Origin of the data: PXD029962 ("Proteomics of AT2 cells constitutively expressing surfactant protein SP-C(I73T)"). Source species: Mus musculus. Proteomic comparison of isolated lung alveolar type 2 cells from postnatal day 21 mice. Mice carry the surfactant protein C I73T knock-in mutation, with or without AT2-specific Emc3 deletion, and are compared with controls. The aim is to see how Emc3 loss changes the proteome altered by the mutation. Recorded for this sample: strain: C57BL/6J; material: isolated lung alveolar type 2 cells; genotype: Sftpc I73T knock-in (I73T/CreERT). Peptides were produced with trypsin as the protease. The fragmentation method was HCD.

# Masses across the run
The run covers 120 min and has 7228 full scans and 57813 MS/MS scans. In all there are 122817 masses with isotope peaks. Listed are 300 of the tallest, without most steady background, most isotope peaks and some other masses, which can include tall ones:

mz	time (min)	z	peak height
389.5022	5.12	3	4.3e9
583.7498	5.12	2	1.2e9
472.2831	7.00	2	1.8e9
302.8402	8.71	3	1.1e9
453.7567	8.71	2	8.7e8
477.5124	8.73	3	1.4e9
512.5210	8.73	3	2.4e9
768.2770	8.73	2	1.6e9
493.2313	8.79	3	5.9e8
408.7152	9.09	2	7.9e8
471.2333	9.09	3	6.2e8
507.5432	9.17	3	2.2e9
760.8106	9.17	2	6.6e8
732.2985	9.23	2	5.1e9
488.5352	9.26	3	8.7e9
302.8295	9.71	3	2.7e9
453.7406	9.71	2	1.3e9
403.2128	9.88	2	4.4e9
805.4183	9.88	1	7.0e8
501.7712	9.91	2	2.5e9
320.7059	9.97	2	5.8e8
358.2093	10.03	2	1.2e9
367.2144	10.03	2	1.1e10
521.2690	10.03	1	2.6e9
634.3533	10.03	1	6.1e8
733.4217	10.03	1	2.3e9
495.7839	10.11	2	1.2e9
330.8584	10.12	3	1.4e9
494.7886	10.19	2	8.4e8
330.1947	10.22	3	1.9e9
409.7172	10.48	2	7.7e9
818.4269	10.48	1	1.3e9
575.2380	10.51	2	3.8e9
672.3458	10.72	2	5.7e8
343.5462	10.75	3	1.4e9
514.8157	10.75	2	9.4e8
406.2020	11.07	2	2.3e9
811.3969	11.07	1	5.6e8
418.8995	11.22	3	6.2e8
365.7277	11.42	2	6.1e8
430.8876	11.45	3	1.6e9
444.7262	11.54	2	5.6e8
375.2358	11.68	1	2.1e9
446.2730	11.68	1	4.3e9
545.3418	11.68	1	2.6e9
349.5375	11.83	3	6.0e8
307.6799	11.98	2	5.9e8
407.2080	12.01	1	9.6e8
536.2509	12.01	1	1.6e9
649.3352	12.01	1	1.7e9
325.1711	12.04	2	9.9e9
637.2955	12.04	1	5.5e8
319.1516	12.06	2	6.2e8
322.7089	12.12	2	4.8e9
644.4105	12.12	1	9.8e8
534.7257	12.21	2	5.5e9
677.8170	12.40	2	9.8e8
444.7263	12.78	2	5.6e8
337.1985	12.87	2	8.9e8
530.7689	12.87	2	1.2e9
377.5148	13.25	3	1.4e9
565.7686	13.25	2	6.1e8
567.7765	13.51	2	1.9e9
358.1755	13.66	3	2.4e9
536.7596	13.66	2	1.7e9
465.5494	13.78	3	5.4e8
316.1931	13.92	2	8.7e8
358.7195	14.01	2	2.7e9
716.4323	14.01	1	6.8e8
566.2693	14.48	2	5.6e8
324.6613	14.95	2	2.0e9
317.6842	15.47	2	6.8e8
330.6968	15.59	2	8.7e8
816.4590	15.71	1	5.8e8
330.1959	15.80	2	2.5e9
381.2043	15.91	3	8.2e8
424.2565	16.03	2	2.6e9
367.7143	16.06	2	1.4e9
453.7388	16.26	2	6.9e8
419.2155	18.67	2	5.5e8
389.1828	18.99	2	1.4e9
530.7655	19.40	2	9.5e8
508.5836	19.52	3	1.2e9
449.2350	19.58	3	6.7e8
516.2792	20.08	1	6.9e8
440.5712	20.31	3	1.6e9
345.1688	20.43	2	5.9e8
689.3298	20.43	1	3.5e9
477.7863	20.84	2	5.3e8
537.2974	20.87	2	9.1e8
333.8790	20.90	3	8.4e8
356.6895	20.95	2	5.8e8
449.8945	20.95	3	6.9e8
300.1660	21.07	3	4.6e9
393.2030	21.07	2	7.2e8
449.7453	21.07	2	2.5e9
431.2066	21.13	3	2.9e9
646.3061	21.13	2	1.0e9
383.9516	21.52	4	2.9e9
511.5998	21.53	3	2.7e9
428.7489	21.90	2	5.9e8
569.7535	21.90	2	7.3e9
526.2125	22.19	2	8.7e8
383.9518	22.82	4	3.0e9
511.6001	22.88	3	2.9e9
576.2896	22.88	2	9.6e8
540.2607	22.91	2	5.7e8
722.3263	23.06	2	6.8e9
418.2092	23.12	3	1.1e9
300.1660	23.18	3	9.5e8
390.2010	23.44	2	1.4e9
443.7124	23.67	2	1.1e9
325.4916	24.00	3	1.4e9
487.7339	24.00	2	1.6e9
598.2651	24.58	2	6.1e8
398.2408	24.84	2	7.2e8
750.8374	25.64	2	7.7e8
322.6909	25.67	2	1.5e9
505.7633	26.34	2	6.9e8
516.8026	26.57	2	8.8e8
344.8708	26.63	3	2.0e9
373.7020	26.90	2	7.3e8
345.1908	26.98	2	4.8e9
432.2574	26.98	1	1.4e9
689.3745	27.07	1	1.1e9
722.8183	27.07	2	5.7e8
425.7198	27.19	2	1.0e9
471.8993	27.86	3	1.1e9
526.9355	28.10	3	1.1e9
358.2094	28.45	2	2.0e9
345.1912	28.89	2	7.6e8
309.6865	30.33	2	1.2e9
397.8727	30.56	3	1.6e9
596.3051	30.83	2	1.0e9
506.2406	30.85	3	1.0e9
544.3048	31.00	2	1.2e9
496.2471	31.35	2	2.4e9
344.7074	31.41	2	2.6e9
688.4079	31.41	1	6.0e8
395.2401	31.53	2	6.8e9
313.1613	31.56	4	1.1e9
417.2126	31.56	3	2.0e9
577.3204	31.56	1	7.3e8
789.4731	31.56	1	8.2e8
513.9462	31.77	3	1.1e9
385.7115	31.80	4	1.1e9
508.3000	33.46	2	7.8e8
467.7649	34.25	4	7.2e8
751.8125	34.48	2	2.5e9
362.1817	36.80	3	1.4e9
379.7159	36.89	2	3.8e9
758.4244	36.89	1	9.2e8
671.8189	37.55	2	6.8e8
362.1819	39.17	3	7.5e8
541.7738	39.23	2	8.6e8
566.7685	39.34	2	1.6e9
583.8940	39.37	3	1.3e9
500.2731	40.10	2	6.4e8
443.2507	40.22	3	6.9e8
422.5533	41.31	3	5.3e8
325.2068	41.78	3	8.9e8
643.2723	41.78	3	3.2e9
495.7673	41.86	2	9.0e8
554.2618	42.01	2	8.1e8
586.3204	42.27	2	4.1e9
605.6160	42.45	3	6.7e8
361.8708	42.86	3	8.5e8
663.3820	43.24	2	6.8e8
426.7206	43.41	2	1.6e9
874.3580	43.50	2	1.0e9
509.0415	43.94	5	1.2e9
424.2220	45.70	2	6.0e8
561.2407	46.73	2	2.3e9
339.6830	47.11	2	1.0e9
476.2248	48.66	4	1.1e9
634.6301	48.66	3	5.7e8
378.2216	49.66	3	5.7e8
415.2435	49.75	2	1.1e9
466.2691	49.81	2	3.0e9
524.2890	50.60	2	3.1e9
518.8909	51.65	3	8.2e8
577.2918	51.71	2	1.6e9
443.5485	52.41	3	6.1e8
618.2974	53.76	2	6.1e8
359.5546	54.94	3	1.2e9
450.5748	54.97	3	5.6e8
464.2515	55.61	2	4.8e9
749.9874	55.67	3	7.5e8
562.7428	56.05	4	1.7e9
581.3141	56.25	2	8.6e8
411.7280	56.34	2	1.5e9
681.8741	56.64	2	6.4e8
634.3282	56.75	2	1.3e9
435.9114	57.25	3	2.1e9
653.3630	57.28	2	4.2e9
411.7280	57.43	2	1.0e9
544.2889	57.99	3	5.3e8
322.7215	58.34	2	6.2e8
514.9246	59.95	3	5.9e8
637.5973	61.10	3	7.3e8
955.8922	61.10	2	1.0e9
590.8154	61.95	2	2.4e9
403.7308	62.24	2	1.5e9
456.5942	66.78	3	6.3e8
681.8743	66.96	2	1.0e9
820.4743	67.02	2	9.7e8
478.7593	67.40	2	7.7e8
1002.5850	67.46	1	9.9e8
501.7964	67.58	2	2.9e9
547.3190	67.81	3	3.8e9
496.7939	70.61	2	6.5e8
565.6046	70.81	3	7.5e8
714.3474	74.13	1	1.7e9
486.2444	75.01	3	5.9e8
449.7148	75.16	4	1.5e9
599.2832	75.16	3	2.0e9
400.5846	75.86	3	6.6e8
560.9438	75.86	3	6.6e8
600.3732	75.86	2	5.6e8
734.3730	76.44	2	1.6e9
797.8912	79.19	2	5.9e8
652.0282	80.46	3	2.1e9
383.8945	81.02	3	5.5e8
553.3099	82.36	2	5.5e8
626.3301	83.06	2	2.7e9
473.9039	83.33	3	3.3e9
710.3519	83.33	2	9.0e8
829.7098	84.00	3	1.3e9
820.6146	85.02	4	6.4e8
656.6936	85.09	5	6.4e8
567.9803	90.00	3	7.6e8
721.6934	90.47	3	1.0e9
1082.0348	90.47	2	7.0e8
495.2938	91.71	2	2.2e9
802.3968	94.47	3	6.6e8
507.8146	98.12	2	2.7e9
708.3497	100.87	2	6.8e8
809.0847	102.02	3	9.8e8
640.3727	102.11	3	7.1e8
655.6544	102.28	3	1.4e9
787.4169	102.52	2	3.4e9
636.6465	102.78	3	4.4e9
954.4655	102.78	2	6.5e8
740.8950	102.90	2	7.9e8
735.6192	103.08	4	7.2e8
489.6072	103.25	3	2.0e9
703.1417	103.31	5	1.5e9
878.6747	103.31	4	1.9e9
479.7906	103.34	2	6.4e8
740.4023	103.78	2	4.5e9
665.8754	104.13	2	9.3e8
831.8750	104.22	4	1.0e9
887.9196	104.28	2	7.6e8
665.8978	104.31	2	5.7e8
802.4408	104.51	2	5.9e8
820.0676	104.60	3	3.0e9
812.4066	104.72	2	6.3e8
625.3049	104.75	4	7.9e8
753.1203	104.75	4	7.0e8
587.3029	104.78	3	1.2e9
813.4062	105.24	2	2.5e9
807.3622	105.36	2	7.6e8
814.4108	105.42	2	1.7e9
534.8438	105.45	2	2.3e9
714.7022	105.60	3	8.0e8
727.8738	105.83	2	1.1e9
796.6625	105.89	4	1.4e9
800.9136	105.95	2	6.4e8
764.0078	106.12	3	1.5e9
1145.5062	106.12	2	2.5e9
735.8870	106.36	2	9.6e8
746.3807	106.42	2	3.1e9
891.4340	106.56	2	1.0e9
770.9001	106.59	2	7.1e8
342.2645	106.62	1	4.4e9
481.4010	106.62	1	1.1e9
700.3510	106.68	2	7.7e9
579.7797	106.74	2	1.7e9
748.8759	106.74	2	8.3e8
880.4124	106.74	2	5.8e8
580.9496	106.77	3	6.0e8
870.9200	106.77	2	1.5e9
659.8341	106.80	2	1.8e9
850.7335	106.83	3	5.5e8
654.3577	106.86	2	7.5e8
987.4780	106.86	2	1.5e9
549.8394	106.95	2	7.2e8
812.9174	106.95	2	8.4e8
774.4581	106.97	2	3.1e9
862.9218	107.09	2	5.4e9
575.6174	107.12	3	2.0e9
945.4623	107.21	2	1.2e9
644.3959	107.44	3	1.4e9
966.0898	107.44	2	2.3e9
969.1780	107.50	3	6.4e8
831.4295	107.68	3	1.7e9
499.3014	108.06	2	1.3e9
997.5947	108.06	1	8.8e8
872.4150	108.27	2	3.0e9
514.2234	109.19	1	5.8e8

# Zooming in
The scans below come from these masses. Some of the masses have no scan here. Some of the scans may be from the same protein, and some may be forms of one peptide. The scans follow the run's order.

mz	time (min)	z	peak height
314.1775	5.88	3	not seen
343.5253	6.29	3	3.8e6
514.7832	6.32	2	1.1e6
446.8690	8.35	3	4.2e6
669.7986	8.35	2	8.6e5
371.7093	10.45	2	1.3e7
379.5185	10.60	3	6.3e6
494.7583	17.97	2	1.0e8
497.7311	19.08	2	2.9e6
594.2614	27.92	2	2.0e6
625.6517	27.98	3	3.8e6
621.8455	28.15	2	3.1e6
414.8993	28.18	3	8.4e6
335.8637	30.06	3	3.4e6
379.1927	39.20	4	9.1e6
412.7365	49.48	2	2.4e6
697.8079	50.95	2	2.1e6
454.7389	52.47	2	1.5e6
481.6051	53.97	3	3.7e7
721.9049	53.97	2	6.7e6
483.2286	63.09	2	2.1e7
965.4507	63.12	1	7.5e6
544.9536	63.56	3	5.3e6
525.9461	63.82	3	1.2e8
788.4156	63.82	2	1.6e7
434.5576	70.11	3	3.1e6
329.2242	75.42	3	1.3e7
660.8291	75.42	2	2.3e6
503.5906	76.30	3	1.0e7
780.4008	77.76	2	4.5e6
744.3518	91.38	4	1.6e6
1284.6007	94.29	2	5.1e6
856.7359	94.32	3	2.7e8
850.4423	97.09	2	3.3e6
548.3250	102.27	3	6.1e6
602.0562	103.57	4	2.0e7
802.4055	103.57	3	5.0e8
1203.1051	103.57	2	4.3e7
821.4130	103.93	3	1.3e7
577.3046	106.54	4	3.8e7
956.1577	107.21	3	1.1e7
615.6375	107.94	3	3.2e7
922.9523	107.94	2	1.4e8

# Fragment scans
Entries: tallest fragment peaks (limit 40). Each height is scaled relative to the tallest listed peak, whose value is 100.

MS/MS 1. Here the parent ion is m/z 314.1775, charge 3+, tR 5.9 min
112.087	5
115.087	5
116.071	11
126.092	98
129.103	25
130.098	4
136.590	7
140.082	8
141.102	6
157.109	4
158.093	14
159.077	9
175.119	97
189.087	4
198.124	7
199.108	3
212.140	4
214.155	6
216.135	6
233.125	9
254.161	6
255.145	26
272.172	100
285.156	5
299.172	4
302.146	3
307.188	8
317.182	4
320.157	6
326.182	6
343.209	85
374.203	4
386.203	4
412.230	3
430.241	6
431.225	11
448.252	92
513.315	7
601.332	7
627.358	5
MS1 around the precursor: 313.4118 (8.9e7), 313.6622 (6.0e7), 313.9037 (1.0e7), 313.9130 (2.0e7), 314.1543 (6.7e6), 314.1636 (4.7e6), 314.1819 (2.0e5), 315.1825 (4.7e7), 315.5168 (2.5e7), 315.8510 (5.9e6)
Match: LGNTSPVPR (fairly high)
Matched peaks:
* 112.087 = immonium R-NH3
* 136.590 = y2^2
* 157.109 = y1-H2O
* 158.093 = y1-NH3
* 175.119 = y1
* 254.161 = y2-H2O
* 255.145 = y2-NH3
* 272.172 = y2
* 285.156 = b3
* 386.203 = b4

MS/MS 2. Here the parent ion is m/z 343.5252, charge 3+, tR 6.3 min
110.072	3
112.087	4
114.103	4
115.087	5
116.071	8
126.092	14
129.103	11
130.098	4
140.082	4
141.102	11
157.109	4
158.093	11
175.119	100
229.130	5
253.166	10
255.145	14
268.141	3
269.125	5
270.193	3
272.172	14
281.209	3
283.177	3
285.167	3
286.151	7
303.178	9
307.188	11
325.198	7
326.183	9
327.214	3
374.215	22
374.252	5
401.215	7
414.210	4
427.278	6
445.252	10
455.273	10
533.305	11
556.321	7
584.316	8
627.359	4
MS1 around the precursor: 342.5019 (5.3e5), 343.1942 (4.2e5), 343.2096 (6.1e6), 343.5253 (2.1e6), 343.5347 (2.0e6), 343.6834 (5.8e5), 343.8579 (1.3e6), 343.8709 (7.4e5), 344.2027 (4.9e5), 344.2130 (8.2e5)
Match: LRGQEAAQR (high)
Matched peaks:
* 112.087 = immonium R-NH3
* 157.109 = y1-H2O
* 158.093 = y1-NH3
* 175.119 = y1
* 253.166 = b2-NH3
* 270.193 = b2
* 285.167 = y2-H2O
* 286.151 = y2-NH3
* 303.178 = y2
* 327.214 = b3
* 374.215 = y3
* 427.278 = a4
* 445.252 = y4
* 455.273 = b4
* 556.321 = a5
* 584.316 = b5

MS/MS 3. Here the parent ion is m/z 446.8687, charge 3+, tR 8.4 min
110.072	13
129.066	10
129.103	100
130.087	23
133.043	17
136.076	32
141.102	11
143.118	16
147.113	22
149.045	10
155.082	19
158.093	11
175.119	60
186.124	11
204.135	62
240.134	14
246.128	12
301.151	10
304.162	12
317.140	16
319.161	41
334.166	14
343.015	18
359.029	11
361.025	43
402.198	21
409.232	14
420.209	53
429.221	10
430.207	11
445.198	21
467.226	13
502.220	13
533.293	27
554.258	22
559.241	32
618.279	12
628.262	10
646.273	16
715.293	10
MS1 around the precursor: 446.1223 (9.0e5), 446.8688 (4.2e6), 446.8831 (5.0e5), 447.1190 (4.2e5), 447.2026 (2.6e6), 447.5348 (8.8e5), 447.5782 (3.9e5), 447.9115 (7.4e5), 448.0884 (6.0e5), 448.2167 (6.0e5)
Match: RC[+57.0215]QGGSC[+57.0215]ITN[+0.9840]GK (high)
Matched peaks:
* 129.103 = y1-H2O
* 130.087 = y1-NH3
* 133.043 = immonium C(cam)
* 147.113 = y1
* 186.124 = y2-H2O
* 204.135 = y2
* 301.151 = y3-H2O
* 317.140 = b2
* 319.161 = y3
* 402.198 = y4-H2O
* 420.209 = y4
* 445.198 = b3
* 502.220 = b4
* 533.293 = y5
* 559.241 = b5
* 618.279 = a6
* 628.262 = b6-H2O
* 646.273 = b6

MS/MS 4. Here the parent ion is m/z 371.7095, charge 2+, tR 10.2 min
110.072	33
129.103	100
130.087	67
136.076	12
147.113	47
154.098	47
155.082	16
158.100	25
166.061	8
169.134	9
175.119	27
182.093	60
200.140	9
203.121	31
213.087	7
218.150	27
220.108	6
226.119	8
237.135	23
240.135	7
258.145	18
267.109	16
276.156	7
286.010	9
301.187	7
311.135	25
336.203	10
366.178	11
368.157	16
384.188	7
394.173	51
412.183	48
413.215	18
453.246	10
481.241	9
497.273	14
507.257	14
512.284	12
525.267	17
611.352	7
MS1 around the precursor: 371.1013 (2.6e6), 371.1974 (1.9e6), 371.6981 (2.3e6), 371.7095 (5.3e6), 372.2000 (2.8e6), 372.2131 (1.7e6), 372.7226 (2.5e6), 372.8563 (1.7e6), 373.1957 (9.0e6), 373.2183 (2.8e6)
Match: QAET[-18.0106]LAK (medium); alternatively QAE[-18.0106]TLAK (very low)
Matched peaks (top candidate):
* 129.103 = y1-H2O
* 130.087 = y1-NH3
* 147.113 = y1
* 182.093 = b2-H2O
* 200.140 = y2-H2O
* 218.150 = y2
* 311.135 = b3-H2O
* 384.188 = a4
* 394.173 = b4-H2O
* 412.183 = b4
* 497.273 = a5
* 507.257 = b5-H2O
* 525.267 = b5

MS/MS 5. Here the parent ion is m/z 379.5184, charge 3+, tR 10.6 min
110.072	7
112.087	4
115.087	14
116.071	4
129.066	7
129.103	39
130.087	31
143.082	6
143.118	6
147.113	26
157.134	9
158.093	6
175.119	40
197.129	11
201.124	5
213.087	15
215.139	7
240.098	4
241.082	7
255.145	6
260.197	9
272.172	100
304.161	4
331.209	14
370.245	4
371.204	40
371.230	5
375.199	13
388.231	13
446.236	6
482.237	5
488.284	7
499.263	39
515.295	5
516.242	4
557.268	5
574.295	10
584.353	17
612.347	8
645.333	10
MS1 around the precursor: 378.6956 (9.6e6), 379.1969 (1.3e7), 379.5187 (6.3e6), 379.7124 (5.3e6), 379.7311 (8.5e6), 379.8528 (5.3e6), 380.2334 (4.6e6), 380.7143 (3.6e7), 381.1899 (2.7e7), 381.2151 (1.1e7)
Match: GKDTSC[+57.0215]LAER (fairly high)
Matched peaks:
* 112.087 = immonium R-NH3
* 158.093 = y1-NH3
* 175.119 = y1
* 304.161 = y2
* 375.199 = y3
* 488.284 = y4

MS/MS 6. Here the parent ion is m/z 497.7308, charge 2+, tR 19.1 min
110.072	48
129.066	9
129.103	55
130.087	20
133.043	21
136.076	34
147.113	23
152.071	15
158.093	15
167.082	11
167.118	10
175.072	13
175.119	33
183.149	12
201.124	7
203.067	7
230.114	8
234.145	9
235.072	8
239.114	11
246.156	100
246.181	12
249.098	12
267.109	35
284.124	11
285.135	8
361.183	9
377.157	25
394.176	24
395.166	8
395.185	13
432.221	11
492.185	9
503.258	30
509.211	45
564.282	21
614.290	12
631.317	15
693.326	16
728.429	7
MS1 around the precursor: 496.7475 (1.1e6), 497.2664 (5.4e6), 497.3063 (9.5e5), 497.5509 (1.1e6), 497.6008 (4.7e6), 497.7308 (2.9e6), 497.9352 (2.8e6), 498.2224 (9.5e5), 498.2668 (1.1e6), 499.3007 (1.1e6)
Match: DSVEGIC[+57.0215]SK (high)
Matched peaks:
* 129.103 = y1-H2O
* 130.087 = y1-NH3
* 133.043 = immonium C(cam)
* 147.113 = y1
* 175.072 = a2
* 203.067 = b2
* 234.145 = y2
* 284.124 = b3-H2O
* 394.176 = y3
* 564.282 = y5
* 693.326 = y6

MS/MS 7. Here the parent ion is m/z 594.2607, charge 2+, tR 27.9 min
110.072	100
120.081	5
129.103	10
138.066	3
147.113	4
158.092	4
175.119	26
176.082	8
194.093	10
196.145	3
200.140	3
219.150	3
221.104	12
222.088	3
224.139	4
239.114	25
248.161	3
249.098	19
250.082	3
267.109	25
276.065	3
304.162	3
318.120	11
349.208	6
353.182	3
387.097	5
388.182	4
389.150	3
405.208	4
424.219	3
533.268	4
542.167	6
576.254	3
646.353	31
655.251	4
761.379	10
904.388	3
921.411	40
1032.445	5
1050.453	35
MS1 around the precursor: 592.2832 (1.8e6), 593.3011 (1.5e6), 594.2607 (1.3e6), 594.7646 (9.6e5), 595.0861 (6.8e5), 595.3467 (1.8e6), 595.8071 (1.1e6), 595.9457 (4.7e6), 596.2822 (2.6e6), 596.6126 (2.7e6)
Match: HEC[+57.0215]DLQTER (high)
Matched peaks:
* 110.072 = immonium H
* 158.092 = y1-NH3
* 175.119 = y1
* 239.114 = a2
* 249.098 = b2-H2O
* 267.109 = b2
* 276.065 = int(C[+57.0215]D)
* 304.162 = y2
* 388.182 = y3-NH3
* 389.150 = int(C[+57.0215]DL)
* 405.208 = y3
* 533.268 = y4
* 542.167 = b4
* 646.353 = y5
* 655.251 = b5
* 761.379 = y6
* 904.388 = y7-NH3
* 921.411 = y7
* 1032.445 = y8-H2O
* 1050.453 = y8

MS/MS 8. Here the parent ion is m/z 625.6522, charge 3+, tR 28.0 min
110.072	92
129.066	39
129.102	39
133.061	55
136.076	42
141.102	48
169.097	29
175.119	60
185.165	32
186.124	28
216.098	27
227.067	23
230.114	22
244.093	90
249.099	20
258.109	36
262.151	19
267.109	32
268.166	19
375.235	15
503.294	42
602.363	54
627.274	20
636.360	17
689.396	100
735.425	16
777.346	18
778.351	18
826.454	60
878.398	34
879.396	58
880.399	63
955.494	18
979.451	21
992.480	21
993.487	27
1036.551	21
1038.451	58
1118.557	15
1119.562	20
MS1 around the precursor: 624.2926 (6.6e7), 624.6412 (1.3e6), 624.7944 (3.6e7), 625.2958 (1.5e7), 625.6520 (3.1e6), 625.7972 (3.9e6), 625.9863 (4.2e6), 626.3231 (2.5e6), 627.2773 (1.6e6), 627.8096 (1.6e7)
Match: DQVK[+57.0215]TQYEHSVQISR (medium)
Matched peaks:
* 110.072 = immonium H
* 136.076 = immonium Y
* 175.119 = y1
* 216.098 = a2
* 227.067 = b2-NH3
* 230.114 = int(TQ)
* 244.093 = b2
* 249.099 = int(EH-H2O)
* 262.151 = y2
* 267.109 = int(EH)
* 375.235 = y3
* 503.294 = y4
* 602.363 = y5
* 689.396 = y6
* 826.454 = y7
* 955.494 = y8
* 1118.557 = y9
* 1119.562 = y9 M+1

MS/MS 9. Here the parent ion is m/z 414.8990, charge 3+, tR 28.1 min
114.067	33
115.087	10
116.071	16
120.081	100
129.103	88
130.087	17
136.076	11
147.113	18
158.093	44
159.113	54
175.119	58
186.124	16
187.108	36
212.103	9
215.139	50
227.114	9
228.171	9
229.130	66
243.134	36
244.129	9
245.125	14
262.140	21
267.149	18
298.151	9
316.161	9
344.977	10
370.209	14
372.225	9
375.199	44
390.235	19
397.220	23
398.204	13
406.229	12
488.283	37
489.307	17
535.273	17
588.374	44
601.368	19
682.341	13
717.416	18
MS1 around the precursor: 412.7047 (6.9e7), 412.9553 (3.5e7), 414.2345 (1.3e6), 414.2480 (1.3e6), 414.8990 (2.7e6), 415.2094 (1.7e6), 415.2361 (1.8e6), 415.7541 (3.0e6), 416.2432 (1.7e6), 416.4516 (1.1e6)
Match: GKQEAQLLAER (high)
Matched peaks:
* 158.093 = y1-NH3
* 175.119 = y1
* 186.124 = b2
* 375.199 = y3
* 488.283 = y4
* 601.368 = y5

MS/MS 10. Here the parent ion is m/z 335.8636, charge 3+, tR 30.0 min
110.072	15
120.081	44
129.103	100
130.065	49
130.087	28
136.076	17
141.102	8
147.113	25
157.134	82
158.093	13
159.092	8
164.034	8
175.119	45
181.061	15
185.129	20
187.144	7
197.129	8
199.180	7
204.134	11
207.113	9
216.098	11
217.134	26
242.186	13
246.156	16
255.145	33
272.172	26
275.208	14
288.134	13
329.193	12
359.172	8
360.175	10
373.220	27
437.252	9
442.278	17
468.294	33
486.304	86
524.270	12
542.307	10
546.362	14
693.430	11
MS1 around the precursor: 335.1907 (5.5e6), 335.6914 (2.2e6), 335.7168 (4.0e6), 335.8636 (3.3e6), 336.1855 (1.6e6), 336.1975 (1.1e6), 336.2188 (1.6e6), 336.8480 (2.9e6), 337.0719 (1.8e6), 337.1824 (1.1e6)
Match: SQPFSALKK (high)
Matched peaks:
* 120.081 = immonium F
* 129.103 = y1-H2O
* 130.087 = y1-NH3
* 147.113 = y1
* 216.098 = b2
* 275.208 = y2
* 546.362 = y5
* 693.430 = y6

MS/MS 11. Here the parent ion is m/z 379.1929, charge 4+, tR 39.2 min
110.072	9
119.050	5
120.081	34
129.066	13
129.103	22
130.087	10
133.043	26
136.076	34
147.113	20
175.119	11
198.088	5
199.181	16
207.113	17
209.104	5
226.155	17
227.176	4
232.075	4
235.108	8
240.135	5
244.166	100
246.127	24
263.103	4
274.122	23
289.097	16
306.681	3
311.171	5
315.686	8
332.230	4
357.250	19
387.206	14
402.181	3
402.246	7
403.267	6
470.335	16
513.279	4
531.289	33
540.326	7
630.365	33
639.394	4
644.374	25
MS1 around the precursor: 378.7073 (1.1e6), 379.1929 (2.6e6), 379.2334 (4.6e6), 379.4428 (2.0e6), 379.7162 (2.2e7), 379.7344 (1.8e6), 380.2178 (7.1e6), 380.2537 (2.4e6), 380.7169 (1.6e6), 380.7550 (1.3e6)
Match: FDNTYSFVHAK[+57.0215]K (medium)
Matched peaks:
* 110.072 = immonium H
* 120.081 = immonium F
* 129.103 = y1-H2O
* 130.087 = y1-NH3
* 136.076 = immonium Y
* 147.113 = y1
* 235.108 = a2
* 263.103 = b2
* 332.230 = y2
* 403.267 = y3
* 540.326 = y4
* 639.394 = y5

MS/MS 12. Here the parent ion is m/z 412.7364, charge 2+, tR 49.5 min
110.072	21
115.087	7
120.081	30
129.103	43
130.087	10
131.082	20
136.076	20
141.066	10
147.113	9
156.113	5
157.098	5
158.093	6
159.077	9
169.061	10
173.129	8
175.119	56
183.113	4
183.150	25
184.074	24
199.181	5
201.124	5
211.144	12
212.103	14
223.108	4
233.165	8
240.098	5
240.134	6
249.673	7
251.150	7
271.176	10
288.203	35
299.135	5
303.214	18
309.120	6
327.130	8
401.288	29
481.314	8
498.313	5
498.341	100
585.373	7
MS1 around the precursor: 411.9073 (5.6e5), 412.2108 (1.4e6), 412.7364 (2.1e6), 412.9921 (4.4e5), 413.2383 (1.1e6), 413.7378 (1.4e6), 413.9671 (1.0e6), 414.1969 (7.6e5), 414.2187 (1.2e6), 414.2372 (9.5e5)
Match: [-17.0265]-QGASPILR (high)
Matched peaks:
* 131.082 = int(AS-CO)
* 141.066 = a2
* 158.093 = y1-NH3
* 159.077 = int(AS)
* 169.061 = b2
* 175.119 = y1
* 183.150 = int(PI-CO)
* 211.144 = int(PI)
* 212.103 = a3
* 240.098 = b3
* 249.673 = y4^2
* 271.176 = y2-NH3
* 288.203 = y2
* 299.135 = a4
* 309.120 = b4-H2O
* 327.130 = b4
* 401.288 = y3
* 481.314 = y4-NH3
* 498.341 = y4
* 585.373 = y5

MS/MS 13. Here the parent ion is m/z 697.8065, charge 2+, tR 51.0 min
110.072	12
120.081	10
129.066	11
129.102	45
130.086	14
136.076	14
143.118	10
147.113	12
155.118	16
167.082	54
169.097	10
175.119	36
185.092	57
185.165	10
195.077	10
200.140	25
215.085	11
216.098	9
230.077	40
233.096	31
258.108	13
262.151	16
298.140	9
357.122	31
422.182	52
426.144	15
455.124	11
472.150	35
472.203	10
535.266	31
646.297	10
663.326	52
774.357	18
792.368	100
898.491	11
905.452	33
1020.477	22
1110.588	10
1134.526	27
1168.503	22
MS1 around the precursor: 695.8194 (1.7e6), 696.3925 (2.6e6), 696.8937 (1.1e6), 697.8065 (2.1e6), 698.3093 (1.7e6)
Match: EMNDIEQIC[+57.0215]SR (high)
Matched peaks:
* 175.119 = y1
* 230.077 = int(ND)
* 233.096 = a2
* 258.108 = int(EQ)
* 262.151 = y2
* 357.122 = b3-H2O
* 422.182 = y3
* 472.150 = b4-H2O
* 472.203 = int(NDIE)
* 535.266 = y4
* 646.297 = y5-NH3
* 663.326 = y5
* 774.357 = y6-H2O
* 792.368 = y6
* 905.452 = y7
* 1020.477 = y8
* 1134.526 = y9

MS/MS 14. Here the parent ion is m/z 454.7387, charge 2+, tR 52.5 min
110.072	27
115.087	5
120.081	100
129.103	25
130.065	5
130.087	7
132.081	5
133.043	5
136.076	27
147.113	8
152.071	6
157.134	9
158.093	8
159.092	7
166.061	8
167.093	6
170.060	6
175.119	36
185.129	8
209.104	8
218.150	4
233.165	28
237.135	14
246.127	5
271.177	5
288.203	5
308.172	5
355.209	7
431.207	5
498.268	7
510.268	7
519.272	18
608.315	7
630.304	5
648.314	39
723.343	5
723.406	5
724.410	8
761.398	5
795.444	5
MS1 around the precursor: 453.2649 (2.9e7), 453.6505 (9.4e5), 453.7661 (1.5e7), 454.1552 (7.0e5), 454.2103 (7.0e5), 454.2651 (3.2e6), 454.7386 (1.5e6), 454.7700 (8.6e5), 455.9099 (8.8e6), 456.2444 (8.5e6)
Match: FIEAC[+57.0215]LR (high)
Matched peaks:
* 120.081 = immonium F
* 133.043 = immonium C(cam)
* 158.093 = y1-NH3
* 175.119 = y1
* 233.165 = a2
* 271.177 = y2-NH3
* 288.203 = y2
* 431.207 = y3-NH3
* 519.272 = y4
* 630.304 = y5-H2O
* 648.314 = y5
* 761.398 = y6

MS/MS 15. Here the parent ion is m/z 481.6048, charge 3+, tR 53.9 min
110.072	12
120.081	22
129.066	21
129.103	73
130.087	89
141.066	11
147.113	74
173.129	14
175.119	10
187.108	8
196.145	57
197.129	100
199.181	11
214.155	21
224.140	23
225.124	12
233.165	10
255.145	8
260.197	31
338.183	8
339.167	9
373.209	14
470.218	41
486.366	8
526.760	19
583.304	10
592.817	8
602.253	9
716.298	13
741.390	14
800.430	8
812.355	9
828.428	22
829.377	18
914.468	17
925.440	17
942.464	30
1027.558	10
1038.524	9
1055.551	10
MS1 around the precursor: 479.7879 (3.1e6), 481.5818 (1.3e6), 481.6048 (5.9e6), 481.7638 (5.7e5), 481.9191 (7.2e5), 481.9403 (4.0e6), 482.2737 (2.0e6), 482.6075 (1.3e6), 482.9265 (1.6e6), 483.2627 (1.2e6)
Match: QLNSGADRDLLIK (fairly high)
Matched peaks:
* 129.103 = y1-H2O
* 130.087 = y1-NH3
* 147.113 = y1
* 214.155 = a2
* 224.140 = b2-H2O
* 225.124 = b2-NH3
* 260.197 = y2
* 338.183 = b3-H2O
* 339.167 = b3-NH3
* 470.218 = b9-H2O^2
* 486.366 = y4
* 526.760 = b10-H2O^2
* 583.304 = b11-H2O^2
* 592.817 = y11-NH3^2

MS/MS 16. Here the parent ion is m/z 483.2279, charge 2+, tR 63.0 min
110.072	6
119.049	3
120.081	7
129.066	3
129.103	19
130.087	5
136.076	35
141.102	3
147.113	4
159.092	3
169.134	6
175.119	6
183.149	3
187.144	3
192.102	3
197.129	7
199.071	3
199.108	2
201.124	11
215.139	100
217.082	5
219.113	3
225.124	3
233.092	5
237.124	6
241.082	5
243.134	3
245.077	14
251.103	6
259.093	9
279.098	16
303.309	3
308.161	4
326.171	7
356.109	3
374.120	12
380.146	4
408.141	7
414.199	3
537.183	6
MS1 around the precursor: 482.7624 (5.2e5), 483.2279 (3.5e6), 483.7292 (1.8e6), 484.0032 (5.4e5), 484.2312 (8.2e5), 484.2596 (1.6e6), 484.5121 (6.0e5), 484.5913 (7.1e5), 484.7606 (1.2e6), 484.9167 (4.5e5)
Match: YDEELTPV (fairly high)
Matched peaks:
* 136.076 = immonium Y
* 197.129 = y2-H2O
* 199.108 = int(TP)
* 215.139 = y2
* 217.082 = int(DE-CO)
* 225.124 = int(EL-H2O)
* 241.082 = int(EE-H2O)
* 243.134 = int(EL)
* 245.077 = int(DE)
* 251.103 = a2
* 259.093 = int(EE)
* 279.098 = b2
* 356.109 = int(DEE-H2O)
* 374.120 = int(DEE)
* 380.146 = a3
* 408.141 = b3
* 537.183 = b4

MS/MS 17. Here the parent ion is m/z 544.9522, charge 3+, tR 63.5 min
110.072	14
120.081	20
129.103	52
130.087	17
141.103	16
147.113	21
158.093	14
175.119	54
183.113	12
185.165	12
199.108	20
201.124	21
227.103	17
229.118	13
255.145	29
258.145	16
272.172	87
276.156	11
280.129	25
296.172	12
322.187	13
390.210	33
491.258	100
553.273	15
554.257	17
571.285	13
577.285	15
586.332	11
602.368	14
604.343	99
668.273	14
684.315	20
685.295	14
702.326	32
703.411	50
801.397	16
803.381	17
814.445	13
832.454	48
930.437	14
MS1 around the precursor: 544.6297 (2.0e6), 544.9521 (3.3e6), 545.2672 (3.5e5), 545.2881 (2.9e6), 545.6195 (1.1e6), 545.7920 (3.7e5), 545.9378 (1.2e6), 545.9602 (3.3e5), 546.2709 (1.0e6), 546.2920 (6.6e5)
Match: [+57.0215]-QKAGEMVEVLTSQR (very low); alternatively QK[+57.0215]AGEMVEVLTSQR (very low)
Matched peaks (top candidate):
* 158.093 = a1
* 175.119 = y1
* 201.124 = int(VE-CO)
* 229.118 = int(VE)
* 296.172 = b2-H2O
* 390.210 = y3
* 491.258 = y4
* 553.273 = b5-H2O
* 554.257 = b5-NH3
* 571.285 = b5
* 586.332 = y5-H2O
* 604.343 = y5
* 684.315 = b6-H2O
* 685.295 = b6-NH3
* 702.326 = b6
* 703.411 = y6
* 801.397 = b7
* 814.445 = y7-H2O
* 832.454 = y7
* 930.437 = b8

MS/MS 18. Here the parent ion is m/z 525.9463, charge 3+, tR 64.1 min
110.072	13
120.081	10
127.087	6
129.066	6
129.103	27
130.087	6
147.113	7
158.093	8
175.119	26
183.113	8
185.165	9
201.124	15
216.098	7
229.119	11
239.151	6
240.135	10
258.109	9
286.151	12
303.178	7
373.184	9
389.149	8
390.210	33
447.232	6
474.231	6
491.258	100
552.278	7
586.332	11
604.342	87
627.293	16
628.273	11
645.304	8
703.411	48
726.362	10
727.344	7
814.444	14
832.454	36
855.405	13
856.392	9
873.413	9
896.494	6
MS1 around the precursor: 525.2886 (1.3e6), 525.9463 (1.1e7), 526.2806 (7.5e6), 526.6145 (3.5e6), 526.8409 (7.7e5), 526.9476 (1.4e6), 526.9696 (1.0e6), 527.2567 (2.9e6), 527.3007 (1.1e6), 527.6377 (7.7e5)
Match: QKAGEMVEVLTSQR (high)
Matched peaks:
* 129.066 = int(AG)
* 158.093 = y1-NH3
* 175.119 = y1
* 201.124 = int(VE-CO)
* 216.098 = int(SQ)
* 229.119 = int(VE)
* 239.151 = b2-H2O
* 240.135 = b2-NH3
* 258.109 = int(AGE)
* 286.151 = y2-NH3
* 303.178 = y2
* 373.184 = y3-NH3
* 389.149 = int(AGEM)
* 390.210 = y3
* 474.231 = y4-NH3
* 491.258 = y4
* 586.332 = y5-H2O
* 604.342 = y5
* 627.293 = b6-H2O
* 628.273 = b6-NH3
* 645.304 = b6
* 703.411 = y6
* 726.362 = b7-H2O
* 727.344 = b7-NH3
* 814.444 = y7-H2O
* 832.454 = y7
* 855.405 = b8-H2O
* 856.392 = b8-NH3
* 873.413 = b8

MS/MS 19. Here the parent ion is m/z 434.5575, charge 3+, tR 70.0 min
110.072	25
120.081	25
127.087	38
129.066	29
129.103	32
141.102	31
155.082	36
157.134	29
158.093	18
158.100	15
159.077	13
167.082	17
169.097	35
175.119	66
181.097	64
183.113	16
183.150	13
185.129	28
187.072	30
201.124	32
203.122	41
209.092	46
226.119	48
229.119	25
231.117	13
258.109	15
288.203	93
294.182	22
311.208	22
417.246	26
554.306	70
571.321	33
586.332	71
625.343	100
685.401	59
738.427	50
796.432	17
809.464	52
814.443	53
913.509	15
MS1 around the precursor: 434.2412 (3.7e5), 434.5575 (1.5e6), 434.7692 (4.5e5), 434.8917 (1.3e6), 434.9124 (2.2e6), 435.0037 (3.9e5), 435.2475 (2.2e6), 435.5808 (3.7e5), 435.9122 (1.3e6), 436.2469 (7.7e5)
Match: AGEMVEVLT[-18.0106]SQR (low); alternatively AGEMVEVLTS[-18.0106]QR (very low)
Matched peaks (top candidate):
* 129.066 = b2
* 158.093 = y1-NH3
* 175.119 = y1
* 258.109 = b3
* 586.332 = y5
* 685.401 = y6
* 796.432 = y7-H2O
* 814.443 = y7
* 913.509 = y8

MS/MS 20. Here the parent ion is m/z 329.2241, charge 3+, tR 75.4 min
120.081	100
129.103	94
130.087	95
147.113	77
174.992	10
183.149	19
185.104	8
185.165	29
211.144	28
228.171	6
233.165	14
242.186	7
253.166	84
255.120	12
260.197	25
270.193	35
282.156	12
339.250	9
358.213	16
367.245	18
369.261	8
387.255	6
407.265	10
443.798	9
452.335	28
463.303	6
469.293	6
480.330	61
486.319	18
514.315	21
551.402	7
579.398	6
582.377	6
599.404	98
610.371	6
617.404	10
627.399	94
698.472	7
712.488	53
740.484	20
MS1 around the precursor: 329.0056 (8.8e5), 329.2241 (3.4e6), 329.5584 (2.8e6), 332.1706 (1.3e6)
Match: VIRPLFLK (high)
Matched peaks:
* 120.081 = immonium F
* 129.103 = y1-H2O
* 130.087 = y1-NH3
* 147.113 = y1
* 185.165 = a2
* 242.186 = y2-H2O
* 260.197 = y2
* 358.213 = int(PLF)
* 367.245 = int(IRP)
* 369.261 = b3
* 387.255 = y6^2
* 407.265 = y3
* 443.798 = y7^2
* 480.330 = int(IRPL)
* 514.315 = int(RPLF)
* 551.402 = a5
* 579.398 = b5
* 617.404 = y5

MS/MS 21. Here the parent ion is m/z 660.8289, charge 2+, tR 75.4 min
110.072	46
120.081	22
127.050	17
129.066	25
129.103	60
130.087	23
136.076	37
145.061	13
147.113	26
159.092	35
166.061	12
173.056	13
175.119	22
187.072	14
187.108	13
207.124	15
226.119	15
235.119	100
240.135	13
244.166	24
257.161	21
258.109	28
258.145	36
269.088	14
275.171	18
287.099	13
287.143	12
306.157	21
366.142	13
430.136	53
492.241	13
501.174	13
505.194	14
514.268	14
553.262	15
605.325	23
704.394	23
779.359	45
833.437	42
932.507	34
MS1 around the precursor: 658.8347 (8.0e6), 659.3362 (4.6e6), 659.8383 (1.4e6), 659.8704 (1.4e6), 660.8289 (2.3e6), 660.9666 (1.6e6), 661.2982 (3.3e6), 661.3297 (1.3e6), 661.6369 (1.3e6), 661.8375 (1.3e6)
Match: AGEMVEVLTSQ[+0.9840]R (fairly high)
Matched peaks:
* 129.066 = b2
* 175.119 = y1
* 258.109 = b3
* 492.241 = y4
* 605.325 = y5
* 704.394 = y6
* 833.437 = y7
* 932.507 = y8

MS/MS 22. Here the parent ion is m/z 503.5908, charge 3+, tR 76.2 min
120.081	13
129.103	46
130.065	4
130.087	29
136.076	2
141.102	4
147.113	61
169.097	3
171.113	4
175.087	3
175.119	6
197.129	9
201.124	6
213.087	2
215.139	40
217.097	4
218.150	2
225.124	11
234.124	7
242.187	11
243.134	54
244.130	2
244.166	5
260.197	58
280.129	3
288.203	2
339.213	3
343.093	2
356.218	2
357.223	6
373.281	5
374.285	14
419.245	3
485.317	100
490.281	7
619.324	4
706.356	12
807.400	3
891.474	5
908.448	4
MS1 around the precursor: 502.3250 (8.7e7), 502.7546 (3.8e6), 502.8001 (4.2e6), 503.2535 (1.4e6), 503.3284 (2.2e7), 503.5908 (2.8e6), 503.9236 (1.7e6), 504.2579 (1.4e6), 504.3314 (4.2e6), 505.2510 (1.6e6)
Match: NFDLQK[+57.0215]SEAMLR (low)
Matched peaks:
* 120.081 = immonium F
* 175.119 = y1
* 234.124 = a2
* 288.203 = y2
* 419.245 = y3
* 490.281 = y4
* 619.324 = y5
* 706.356 = y6
* 891.474 = y7

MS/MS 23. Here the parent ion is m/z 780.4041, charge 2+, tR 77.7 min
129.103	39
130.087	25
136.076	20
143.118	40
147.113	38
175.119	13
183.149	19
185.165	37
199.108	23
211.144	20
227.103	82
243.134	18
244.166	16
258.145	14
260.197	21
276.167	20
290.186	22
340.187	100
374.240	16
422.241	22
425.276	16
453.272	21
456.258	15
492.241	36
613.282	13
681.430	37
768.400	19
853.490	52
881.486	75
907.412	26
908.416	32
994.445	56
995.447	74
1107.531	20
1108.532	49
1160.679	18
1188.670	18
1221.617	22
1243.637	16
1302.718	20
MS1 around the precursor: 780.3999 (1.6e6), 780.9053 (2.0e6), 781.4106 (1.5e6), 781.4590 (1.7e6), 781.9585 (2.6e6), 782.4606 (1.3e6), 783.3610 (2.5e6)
Match: IPELLSGGSVDSETR (high)
Matched peaks:
* 175.119 = y1
* 183.149 = a2
* 211.144 = b2
* 258.145 = int(LSG)
* 276.167 = y2
* 340.187 = b3
* 425.276 = a4
* 453.272 = b4
* 492.241 = y4
* 907.412 = y9
* 994.445 = y10
* 1107.531 = y11

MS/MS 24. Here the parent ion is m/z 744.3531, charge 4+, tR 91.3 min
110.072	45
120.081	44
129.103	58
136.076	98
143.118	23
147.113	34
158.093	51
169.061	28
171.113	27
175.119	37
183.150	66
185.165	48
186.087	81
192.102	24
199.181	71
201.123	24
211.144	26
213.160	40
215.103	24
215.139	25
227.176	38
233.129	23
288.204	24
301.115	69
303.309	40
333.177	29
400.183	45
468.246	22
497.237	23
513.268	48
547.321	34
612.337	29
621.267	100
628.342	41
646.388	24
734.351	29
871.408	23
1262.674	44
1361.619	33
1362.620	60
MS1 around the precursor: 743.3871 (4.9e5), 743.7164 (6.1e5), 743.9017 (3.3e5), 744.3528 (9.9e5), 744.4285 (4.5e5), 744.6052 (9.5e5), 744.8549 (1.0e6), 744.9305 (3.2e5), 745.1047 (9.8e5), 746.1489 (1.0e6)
Match: NADVLVSTTSPLGNDEPYTEHIGAC[+57.0215]GEK (fairly high)
Matched peaks:
* 110.072 = immonium H
* 129.103 = y1-H2O
* 136.076 = immonium Y
* 143.118 = int(LG-CO)
* 147.113 = y1
* 158.093 = a2
* 169.061 = b2-NH3
* 171.113 = int(LG)
* 183.150 = int(PL-CO)
* 185.165 = int(VL-CO)
* 186.087 = b2
* 211.144 = int(PL)
* 213.160 = int(VL)
* 215.103 = int(DV)
* 301.115 = b3
* 333.177 = y3
* 400.183 = b4
* 497.237 = int(PLGND)
* 513.268 = b5
* 612.337 = b6
* 621.267 = y6
* 734.351 = y7
* 871.408 = y8
* 1361.619 = y12

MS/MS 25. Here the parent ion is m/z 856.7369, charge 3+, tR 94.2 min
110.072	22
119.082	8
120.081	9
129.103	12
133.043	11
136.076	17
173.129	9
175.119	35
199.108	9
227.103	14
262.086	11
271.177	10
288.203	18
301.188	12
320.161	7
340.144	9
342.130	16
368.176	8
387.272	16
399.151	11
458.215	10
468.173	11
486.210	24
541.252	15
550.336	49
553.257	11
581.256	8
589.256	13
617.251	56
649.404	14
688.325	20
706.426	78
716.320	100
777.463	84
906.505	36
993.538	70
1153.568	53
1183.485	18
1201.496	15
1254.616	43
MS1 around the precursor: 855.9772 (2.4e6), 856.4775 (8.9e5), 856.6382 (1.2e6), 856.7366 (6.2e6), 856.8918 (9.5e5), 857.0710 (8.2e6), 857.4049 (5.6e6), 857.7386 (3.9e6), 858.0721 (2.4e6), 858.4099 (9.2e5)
Match: YNAHMVPEDGSLTC[+57.0215]SEAGVYVLR (high)
Matched peaks:
* 110.072 = immonium H
* 133.043 = immonium C(cam)
* 136.076 = immonium Y
* 175.119 = y1
* 199.108 = int(PE-CO)
* 227.103 = int(PE)
* 262.086 = int(TC[+57.0215])
* 271.177 = y2-NH3
* 288.203 = y2
* 320.161 = int(GVY)
* 340.144 = int(AHM)
* 342.130 = int(PED)
* 368.176 = int(HMV)
* 387.272 = y3
* 399.151 = int(PEDG)
* 458.215 = a4
* 486.210 = b4
* 550.336 = y4
* 589.256 = a5
* 617.251 = b5
* 649.404 = y5
* 688.325 = a6
* 706.426 = y6
* 716.320 = b6
* 777.463 = y7
* 906.505 = y8
* 993.538 = y9
* 1153.568 = y10
* 1183.485 = b11-H2O
* 1201.496 = b11
* 1254.616 = y11

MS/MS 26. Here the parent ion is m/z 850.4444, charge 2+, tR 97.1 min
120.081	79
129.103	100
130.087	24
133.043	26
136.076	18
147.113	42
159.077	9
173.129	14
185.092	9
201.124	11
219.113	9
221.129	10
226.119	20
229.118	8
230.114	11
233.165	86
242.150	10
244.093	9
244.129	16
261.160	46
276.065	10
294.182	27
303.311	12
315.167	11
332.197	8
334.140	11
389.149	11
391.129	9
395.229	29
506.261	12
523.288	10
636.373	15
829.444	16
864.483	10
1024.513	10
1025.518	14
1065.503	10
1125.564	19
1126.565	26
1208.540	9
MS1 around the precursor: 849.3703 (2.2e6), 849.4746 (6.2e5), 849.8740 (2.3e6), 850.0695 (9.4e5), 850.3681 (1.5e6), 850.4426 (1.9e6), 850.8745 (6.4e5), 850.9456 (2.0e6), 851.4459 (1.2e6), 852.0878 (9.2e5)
Match: LFADKTC[+57.0215]EVLQTFK (high)
Matched peaks:
* 120.081 = immonium F
* 129.103 = y1-H2O
* 130.087 = y1-NH3
* 133.043 = immonium C(cam)
* 147.113 = y1
* 201.124 = int(EV-CO)
* 219.113 = int(FA)
* 229.118 = int(EV)
* 230.114 = int(QT)
* 233.165 = a2
* 242.150 = int(LQ)
* 244.129 = int(DK)
* 261.160 = b2
* 294.182 = y2
* 315.167 = int(ADK)
* 332.197 = b3
* 334.140 = int(FAD)
* 389.149 = int(C[+57.0215]EV)
* 391.129 = int(TC[+57.0215]E)
* 395.229 = y3
* 506.261 = y4-NH3
* 523.288 = y4
* 636.373 = y5
* 864.483 = y7
* 1024.513 = y8
* 1125.564 = y9
* 1126.565 = y9 M+1

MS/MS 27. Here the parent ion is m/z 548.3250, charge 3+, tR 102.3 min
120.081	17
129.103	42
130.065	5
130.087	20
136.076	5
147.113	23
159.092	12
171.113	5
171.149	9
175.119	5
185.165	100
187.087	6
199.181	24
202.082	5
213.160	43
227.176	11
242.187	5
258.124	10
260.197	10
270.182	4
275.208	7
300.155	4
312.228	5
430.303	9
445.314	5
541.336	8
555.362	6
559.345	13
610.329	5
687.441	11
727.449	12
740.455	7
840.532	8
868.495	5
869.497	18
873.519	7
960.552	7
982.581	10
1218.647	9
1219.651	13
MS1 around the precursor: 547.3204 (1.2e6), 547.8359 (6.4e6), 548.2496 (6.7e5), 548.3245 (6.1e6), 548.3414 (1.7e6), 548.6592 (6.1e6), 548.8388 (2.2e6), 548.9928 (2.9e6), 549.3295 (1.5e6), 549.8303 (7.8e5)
Match: IVVLGSNSWKEGLLK (high)
Matched peaks:
* 129.103 = y1-H2O
* 130.087 = y1-NH3
* 147.113 = y1
* 159.092 = immonium W
* 171.113 = int(LG)
* 185.165 = a2
* 199.181 = int(LL-CO)
* 202.082 = int(SN)
* 213.160 = b2
* 227.176 = int(LL)
* 242.187 = y2-H2O
* 260.197 = y2
* 270.182 = int(VLG)
* 300.155 = int(EGL)
* 312.228 = b3
* 430.303 = y4
* 541.336 = y5-H2O
* 559.345 = y5
* 687.441 = y6
* 873.519 = y7
* 960.552 = y8
* 1218.647 = y11
* 1219.651 = y11 M+1

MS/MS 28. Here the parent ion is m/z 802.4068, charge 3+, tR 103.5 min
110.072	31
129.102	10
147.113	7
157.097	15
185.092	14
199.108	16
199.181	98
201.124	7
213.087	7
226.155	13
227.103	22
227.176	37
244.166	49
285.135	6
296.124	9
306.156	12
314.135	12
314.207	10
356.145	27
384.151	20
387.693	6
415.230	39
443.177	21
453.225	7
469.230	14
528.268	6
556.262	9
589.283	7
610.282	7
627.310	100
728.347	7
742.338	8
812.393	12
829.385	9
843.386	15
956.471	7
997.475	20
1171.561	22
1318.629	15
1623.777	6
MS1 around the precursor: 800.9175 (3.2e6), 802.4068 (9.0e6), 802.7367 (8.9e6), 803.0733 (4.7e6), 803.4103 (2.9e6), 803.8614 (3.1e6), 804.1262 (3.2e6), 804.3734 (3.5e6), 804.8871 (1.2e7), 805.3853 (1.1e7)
Match: LISPEELPAHFGGTLTDPDGNPK (high)
Matched peaks:
* 110.072 = immonium H
* 129.102 = y1-H2O
* 147.113 = y1
* 157.097 = int(SP-CO)
* 185.092 = int(SP)
* 199.108 = int(PE-CO)
* 199.181 = a2
* 201.124 = int(IS)
* 213.087 = int(DP)
* 226.155 = y2-H2O
* 227.103 = int(PE)
* 227.176 = b2
* 244.166 = y2
* 285.135 = int(HF)
* 296.124 = int(SPE-H2O)
* 306.156 = int(PAH)
* 314.135 = int(SPE)
* 314.207 = b3
* 356.145 = int(PEE)
* 384.151 = int(PDGN)
* 415.230 = y4
* 443.177 = int(SPEE)
* 453.225 = int(PAHF)
* 469.230 = int(PEEL)
* 610.282 = y6-NH3
* 627.310 = y6
* 728.347 = y14^2
* 742.338 = y7
* 812.393 = y16^2
* 843.386 = y8
* 956.471 = y9
* 1171.561 = y12
* 1318.629 = y13
* 1623.777 = y16

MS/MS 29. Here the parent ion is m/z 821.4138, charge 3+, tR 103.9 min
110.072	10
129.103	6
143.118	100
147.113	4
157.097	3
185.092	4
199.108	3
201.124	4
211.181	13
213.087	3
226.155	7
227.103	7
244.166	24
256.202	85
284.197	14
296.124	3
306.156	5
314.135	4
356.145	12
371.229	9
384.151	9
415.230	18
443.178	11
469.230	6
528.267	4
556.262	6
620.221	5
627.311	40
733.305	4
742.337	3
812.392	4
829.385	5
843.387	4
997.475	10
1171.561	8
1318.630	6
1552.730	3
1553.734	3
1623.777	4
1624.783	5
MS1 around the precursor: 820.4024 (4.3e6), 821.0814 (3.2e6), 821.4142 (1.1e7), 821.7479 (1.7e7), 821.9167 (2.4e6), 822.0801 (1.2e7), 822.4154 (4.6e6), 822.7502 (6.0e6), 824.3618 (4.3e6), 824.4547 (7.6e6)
Relative to scan 28, the neutral mass is about 57.02 Da heavier. Shared peaks include that scan's y4, y6, y7, y8, y12, y13, y16 and y16^2. Shifted by that mass: scan 28's b2 to 284.197, b3 to 371.229.
Match: [+57.0215]-LISPEELPAHFGGTLTDPDGNPK (medium)
Matched peaks:
* 110.072 = immonium H
* 129.103 = y1-H2O
* 143.118 = a1
* 147.113 = y1
* 157.097 = int(SP-CO)
* 185.092 = int(SP)
* 199.108 = int(PE-CO)
* 201.124 = int(IS)
* 213.087 = int(DP)
* 226.155 = y2-H2O
* 227.103 = int(PE)
* 244.166 = y2
* 256.202 = a2
* 284.197 = b2
* 296.124 = int(SPE-H2O)
* 306.156 = int(PAH)
* 314.135 = int(SPE)
* 356.145 = int(PEE)
* 371.229 = b3
* 384.151 = int(PDGN)
* 415.230 = y4
* 443.178 = int(SPEE)
* 469.230 = int(PEEL)
* 627.311 = y6
* 742.337 = y7
* 812.392 = y16^2
* 843.387 = y8
* 1171.561 = y12
* 1318.630 = y13
* 1623.777 = y16
* 1624.783 = y16 M+1

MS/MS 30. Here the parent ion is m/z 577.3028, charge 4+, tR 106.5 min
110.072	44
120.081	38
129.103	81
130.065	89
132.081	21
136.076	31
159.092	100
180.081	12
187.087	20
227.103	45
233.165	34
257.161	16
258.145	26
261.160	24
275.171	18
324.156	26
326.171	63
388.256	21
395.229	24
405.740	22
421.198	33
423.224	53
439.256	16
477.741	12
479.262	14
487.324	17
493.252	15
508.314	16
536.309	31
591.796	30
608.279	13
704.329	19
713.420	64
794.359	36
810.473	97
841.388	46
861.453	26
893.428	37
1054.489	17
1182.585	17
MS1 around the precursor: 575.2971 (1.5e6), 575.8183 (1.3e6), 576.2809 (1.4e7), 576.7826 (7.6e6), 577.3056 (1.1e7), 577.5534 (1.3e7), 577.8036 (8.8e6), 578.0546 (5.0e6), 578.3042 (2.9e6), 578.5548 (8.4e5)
Match: KTMDIDHILDWQPPEVIQK (high)
Matched peaks:
* 110.072 = immonium H
* 129.103 = y1-H2O
* 159.092 = immonium W
* 227.103 = int(PE)
* 257.161 = y2-H2O
* 258.145 = y2-NH3
* 275.171 = y2
* 324.156 = int(PPE)
* 326.171 = int(PEV)
* 388.256 = y3
* 405.740 = y7^2
* 421.198 = b7^2
* 423.224 = int(PPEV)
* 439.256 = int(PEVI)
* 477.741 = b8^2
* 479.262 = int(IDHI)
* 487.324 = y4
* 536.309 = int(PPEVI)
* 591.796 = b10^2
* 704.329 = b6
* 713.420 = y6
* 810.473 = y7
* 841.388 = b7
* 1182.585 = b10

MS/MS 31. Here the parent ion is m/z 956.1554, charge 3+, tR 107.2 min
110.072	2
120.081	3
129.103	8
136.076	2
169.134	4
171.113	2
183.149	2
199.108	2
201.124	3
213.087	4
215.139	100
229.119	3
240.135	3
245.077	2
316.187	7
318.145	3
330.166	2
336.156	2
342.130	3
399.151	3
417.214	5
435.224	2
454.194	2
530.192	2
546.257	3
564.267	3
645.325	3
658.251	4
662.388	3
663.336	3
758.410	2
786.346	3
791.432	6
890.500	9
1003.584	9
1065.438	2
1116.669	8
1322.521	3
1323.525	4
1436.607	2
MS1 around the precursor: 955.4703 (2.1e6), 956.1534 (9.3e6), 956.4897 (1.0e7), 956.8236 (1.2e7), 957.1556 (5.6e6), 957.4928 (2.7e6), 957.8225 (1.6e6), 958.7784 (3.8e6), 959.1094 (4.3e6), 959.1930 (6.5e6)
Match: KVSFTVEVLLPDEGMQKYDEELTPV (fairly high)
Matched peaks:
* 120.081 = immonium F
* 136.076 = immonium Y
* 171.113 = int(TP-CO)
* 199.108 = int(TP)
* 201.124 = int(TV)
* 213.087 = int(PD)
* 215.139 = y2
* 229.119 = int(VE)
* 245.077 = int(DE)
* 316.187 = y3
* 318.145 = int(SFT-H2O)
* 330.166 = int(TVE)
* 336.156 = int(SFT)
* 342.130 = int(PDE)
* 399.151 = int(PDEG)
* 435.224 = int(VSFT)
* 530.192 = int(PDEGM)
* 658.251 = int(PDEGMQ)
* 662.388 = b6
* 791.432 = b7
* 890.500 = b8
* 1003.584 = b9
* 1116.669 = b10

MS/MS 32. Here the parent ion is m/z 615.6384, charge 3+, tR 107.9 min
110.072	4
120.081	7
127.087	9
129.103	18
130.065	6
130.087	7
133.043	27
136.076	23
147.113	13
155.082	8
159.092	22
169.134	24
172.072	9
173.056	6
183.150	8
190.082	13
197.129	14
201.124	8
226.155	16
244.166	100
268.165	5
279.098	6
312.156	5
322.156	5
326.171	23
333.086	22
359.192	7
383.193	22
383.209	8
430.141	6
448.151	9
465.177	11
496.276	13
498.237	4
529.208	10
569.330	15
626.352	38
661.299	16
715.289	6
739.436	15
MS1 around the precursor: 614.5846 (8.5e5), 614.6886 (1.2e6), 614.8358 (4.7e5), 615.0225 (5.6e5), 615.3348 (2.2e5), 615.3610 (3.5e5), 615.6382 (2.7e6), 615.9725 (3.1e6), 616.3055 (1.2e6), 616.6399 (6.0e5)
Match: DGC[+57.0215]PVWYDIIGPLDPK (high)
Matched peaks:
* 127.087 = int(GP-CO)
* 129.103 = y1-H2O
* 130.087 = y1-NH3
* 133.043 = immonium C(cam)
* 136.076 = immonium Y
* 147.113 = y1
* 155.082 = int(GP)
* 159.092 = immonium W
* 169.134 = int(PV-CO)
* 173.056 = b2
* 197.129 = int(PV)
* 226.155 = y2-H2O
* 244.166 = y2
* 268.165 = int(IGP)
* 279.098 = int(YD)
* 326.171 = int(PLD)
* 333.086 = b3
* 359.192 = y3
* 383.193 = int(GPLD)
* 383.209 = int(PVW)
* 430.141 = b4
* 465.177 = int(WYD)
* 529.208 = b5
* 569.330 = y5
* 626.352 = y6
* 661.299 = int(PVWYD)
* 715.289 = b6
* 739.436 = y7

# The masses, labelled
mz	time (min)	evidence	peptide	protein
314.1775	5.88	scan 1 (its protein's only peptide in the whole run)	LGNTSPVPR	Cep170b (rests on one peptide)
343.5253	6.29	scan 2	LRGQEAAQR	Numa1
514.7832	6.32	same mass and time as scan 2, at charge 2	LRGQEAAQR	Numa1
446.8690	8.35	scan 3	RC[+57.0215]QGGSC[+57.0215]ITN[+0.9840]GK	Clca1
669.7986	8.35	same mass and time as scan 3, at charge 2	RC[+57.0215]QGGSC[+57.0215]ITN[+0.9840]GK	Clca1
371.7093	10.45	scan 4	QAET[-18.0106]LAK (site uncertain)	Sec14l3
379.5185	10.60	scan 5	GKDTSC[+57.0215]LAER	Cnpy3
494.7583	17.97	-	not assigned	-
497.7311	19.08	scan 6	DSVEGIC[+57.0215]SK	Pcif1
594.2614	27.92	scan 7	HEC[+57.0215]DLQTER	Sec14l3
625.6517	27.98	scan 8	DQVK[+57.0215]TQYEHSVQISR (uncertain)	Sec14l3, if the peptide is right
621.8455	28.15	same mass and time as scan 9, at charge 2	GKQEAQLLAER	Numa1
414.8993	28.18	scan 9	GKQEAQLLAER	Numa1
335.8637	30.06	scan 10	SQPFSALKK	Cpm
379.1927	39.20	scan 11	FDNTYSFVHAK[+57.0215]K (uncertain)	Sec14l3, if the peptide is right
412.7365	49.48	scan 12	[-17.0265]-QGASPILR	Clca1
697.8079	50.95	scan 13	EMNDIEQIC[+57.0215]SR	Xpnpep3
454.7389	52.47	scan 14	FIEAC[+57.0215]LR	Armc8
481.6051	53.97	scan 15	QLNSGADRDLLIK	Clca1
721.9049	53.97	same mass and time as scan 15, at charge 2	QLNSGADRDLLIK	Clca1
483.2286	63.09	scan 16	YDEELTPV	Sec14l3
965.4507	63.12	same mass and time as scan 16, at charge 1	YDEELTPV	Sec14l3
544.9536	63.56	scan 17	[+57.0215]-QKAGEMVEVLTSQR (only a guess)	Sec14l3, if the peptide is right
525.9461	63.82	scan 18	QKAGEMVEVLTSQR	Sec14l3
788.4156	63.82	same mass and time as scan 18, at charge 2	QKAGEMVEVLTSQR	Sec14l3
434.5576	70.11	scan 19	AGEMVEVLT[-18.0106]SQR (site uncertain)	Sec14l3
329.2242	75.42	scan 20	VIRPLFLK	Reep6
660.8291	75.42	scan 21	AGEMVEVLTSQ[+0.9840]R	Sec14l3
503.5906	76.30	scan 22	NFDLQK[+57.0215]SEAMLR (only a guess)	Sec14l3, if the peptide is right
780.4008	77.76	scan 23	IPELLSGGSVDSETR	Serpinb9
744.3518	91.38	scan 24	NADVLVSTTSPLGNDEPYTEHIGAC[+57.0215]GEK	Clca1
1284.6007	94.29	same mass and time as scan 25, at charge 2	YNAHMVPEDGSLTC[+57.0215]SEAGVYVLR	Sec14l3
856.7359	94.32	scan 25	YNAHMVPEDGSLTC[+57.0215]SEAGVYVLR	Sec14l3
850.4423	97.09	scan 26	LFADKTC[+57.0215]EVLQTFK	Serpinb9
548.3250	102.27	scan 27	IVVLGSNSWKEGLLK	Sec14l3
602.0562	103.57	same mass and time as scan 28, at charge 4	LISPEELPAHFGGTLTDPDGNPK	Sec14l3
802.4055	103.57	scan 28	LISPEELPAHFGGTLTDPDGNPK	Sec14l3
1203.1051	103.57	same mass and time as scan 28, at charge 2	LISPEELPAHFGGTLTDPDGNPK	Sec14l3
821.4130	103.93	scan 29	[+57.0215]-LISPEELPAHFGGTLTDPDGNPK (uncertain)	Sec14l3, if the peptide is right
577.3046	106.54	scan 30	KTMDIDHILDWQPPEVIQK	Sec14l3
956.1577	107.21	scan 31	KVSFTVEVLLPDEGMQKYDEELTPV	Sec14l3
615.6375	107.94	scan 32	DGC[+57.0215]PVWYDIIGPLDPK	Sec14l3
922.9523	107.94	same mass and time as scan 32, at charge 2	DGC[+57.0215]PVWYDIIGPLDPK	Sec14l3

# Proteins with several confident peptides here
- Scans 2 and 9: 2 peptides of Nuclear mitotic apparatus protein 1 (Numa1, E9Q7G0). These scans cover residues 442-452 and 1056-1064 of its 2094 residues.
- Scans 3, 12, 15 and 24: 4 peptides of Calcium-activated chloride channel regulator 1 (Clca1, Q9D7Z6). These scans cover residues 101-128, 199-210, 362-374 and 617-624 of its 913 residues.
- Scans 4, 7, 16, 18, 19, 21, 25, 27, 28, 30, 31 and 32: 11 peptides of SEC14-like 3 (S. cerevisiae) (Sec14l3, Q5SQ27). These scans cover residues 12-18, 64-82, 94-109, 133-141, 217-254, 329-365 and 377-401 of its 401 residues. Scans 8, 11, 17, 22 and 29 may belong here too.
- Scans 23 and 26: 2 peptides of Leukocyte elastase inhibitor (Serpinb9, O08797). These scans cover residues 92-105 and 144-158 of its 374 residues.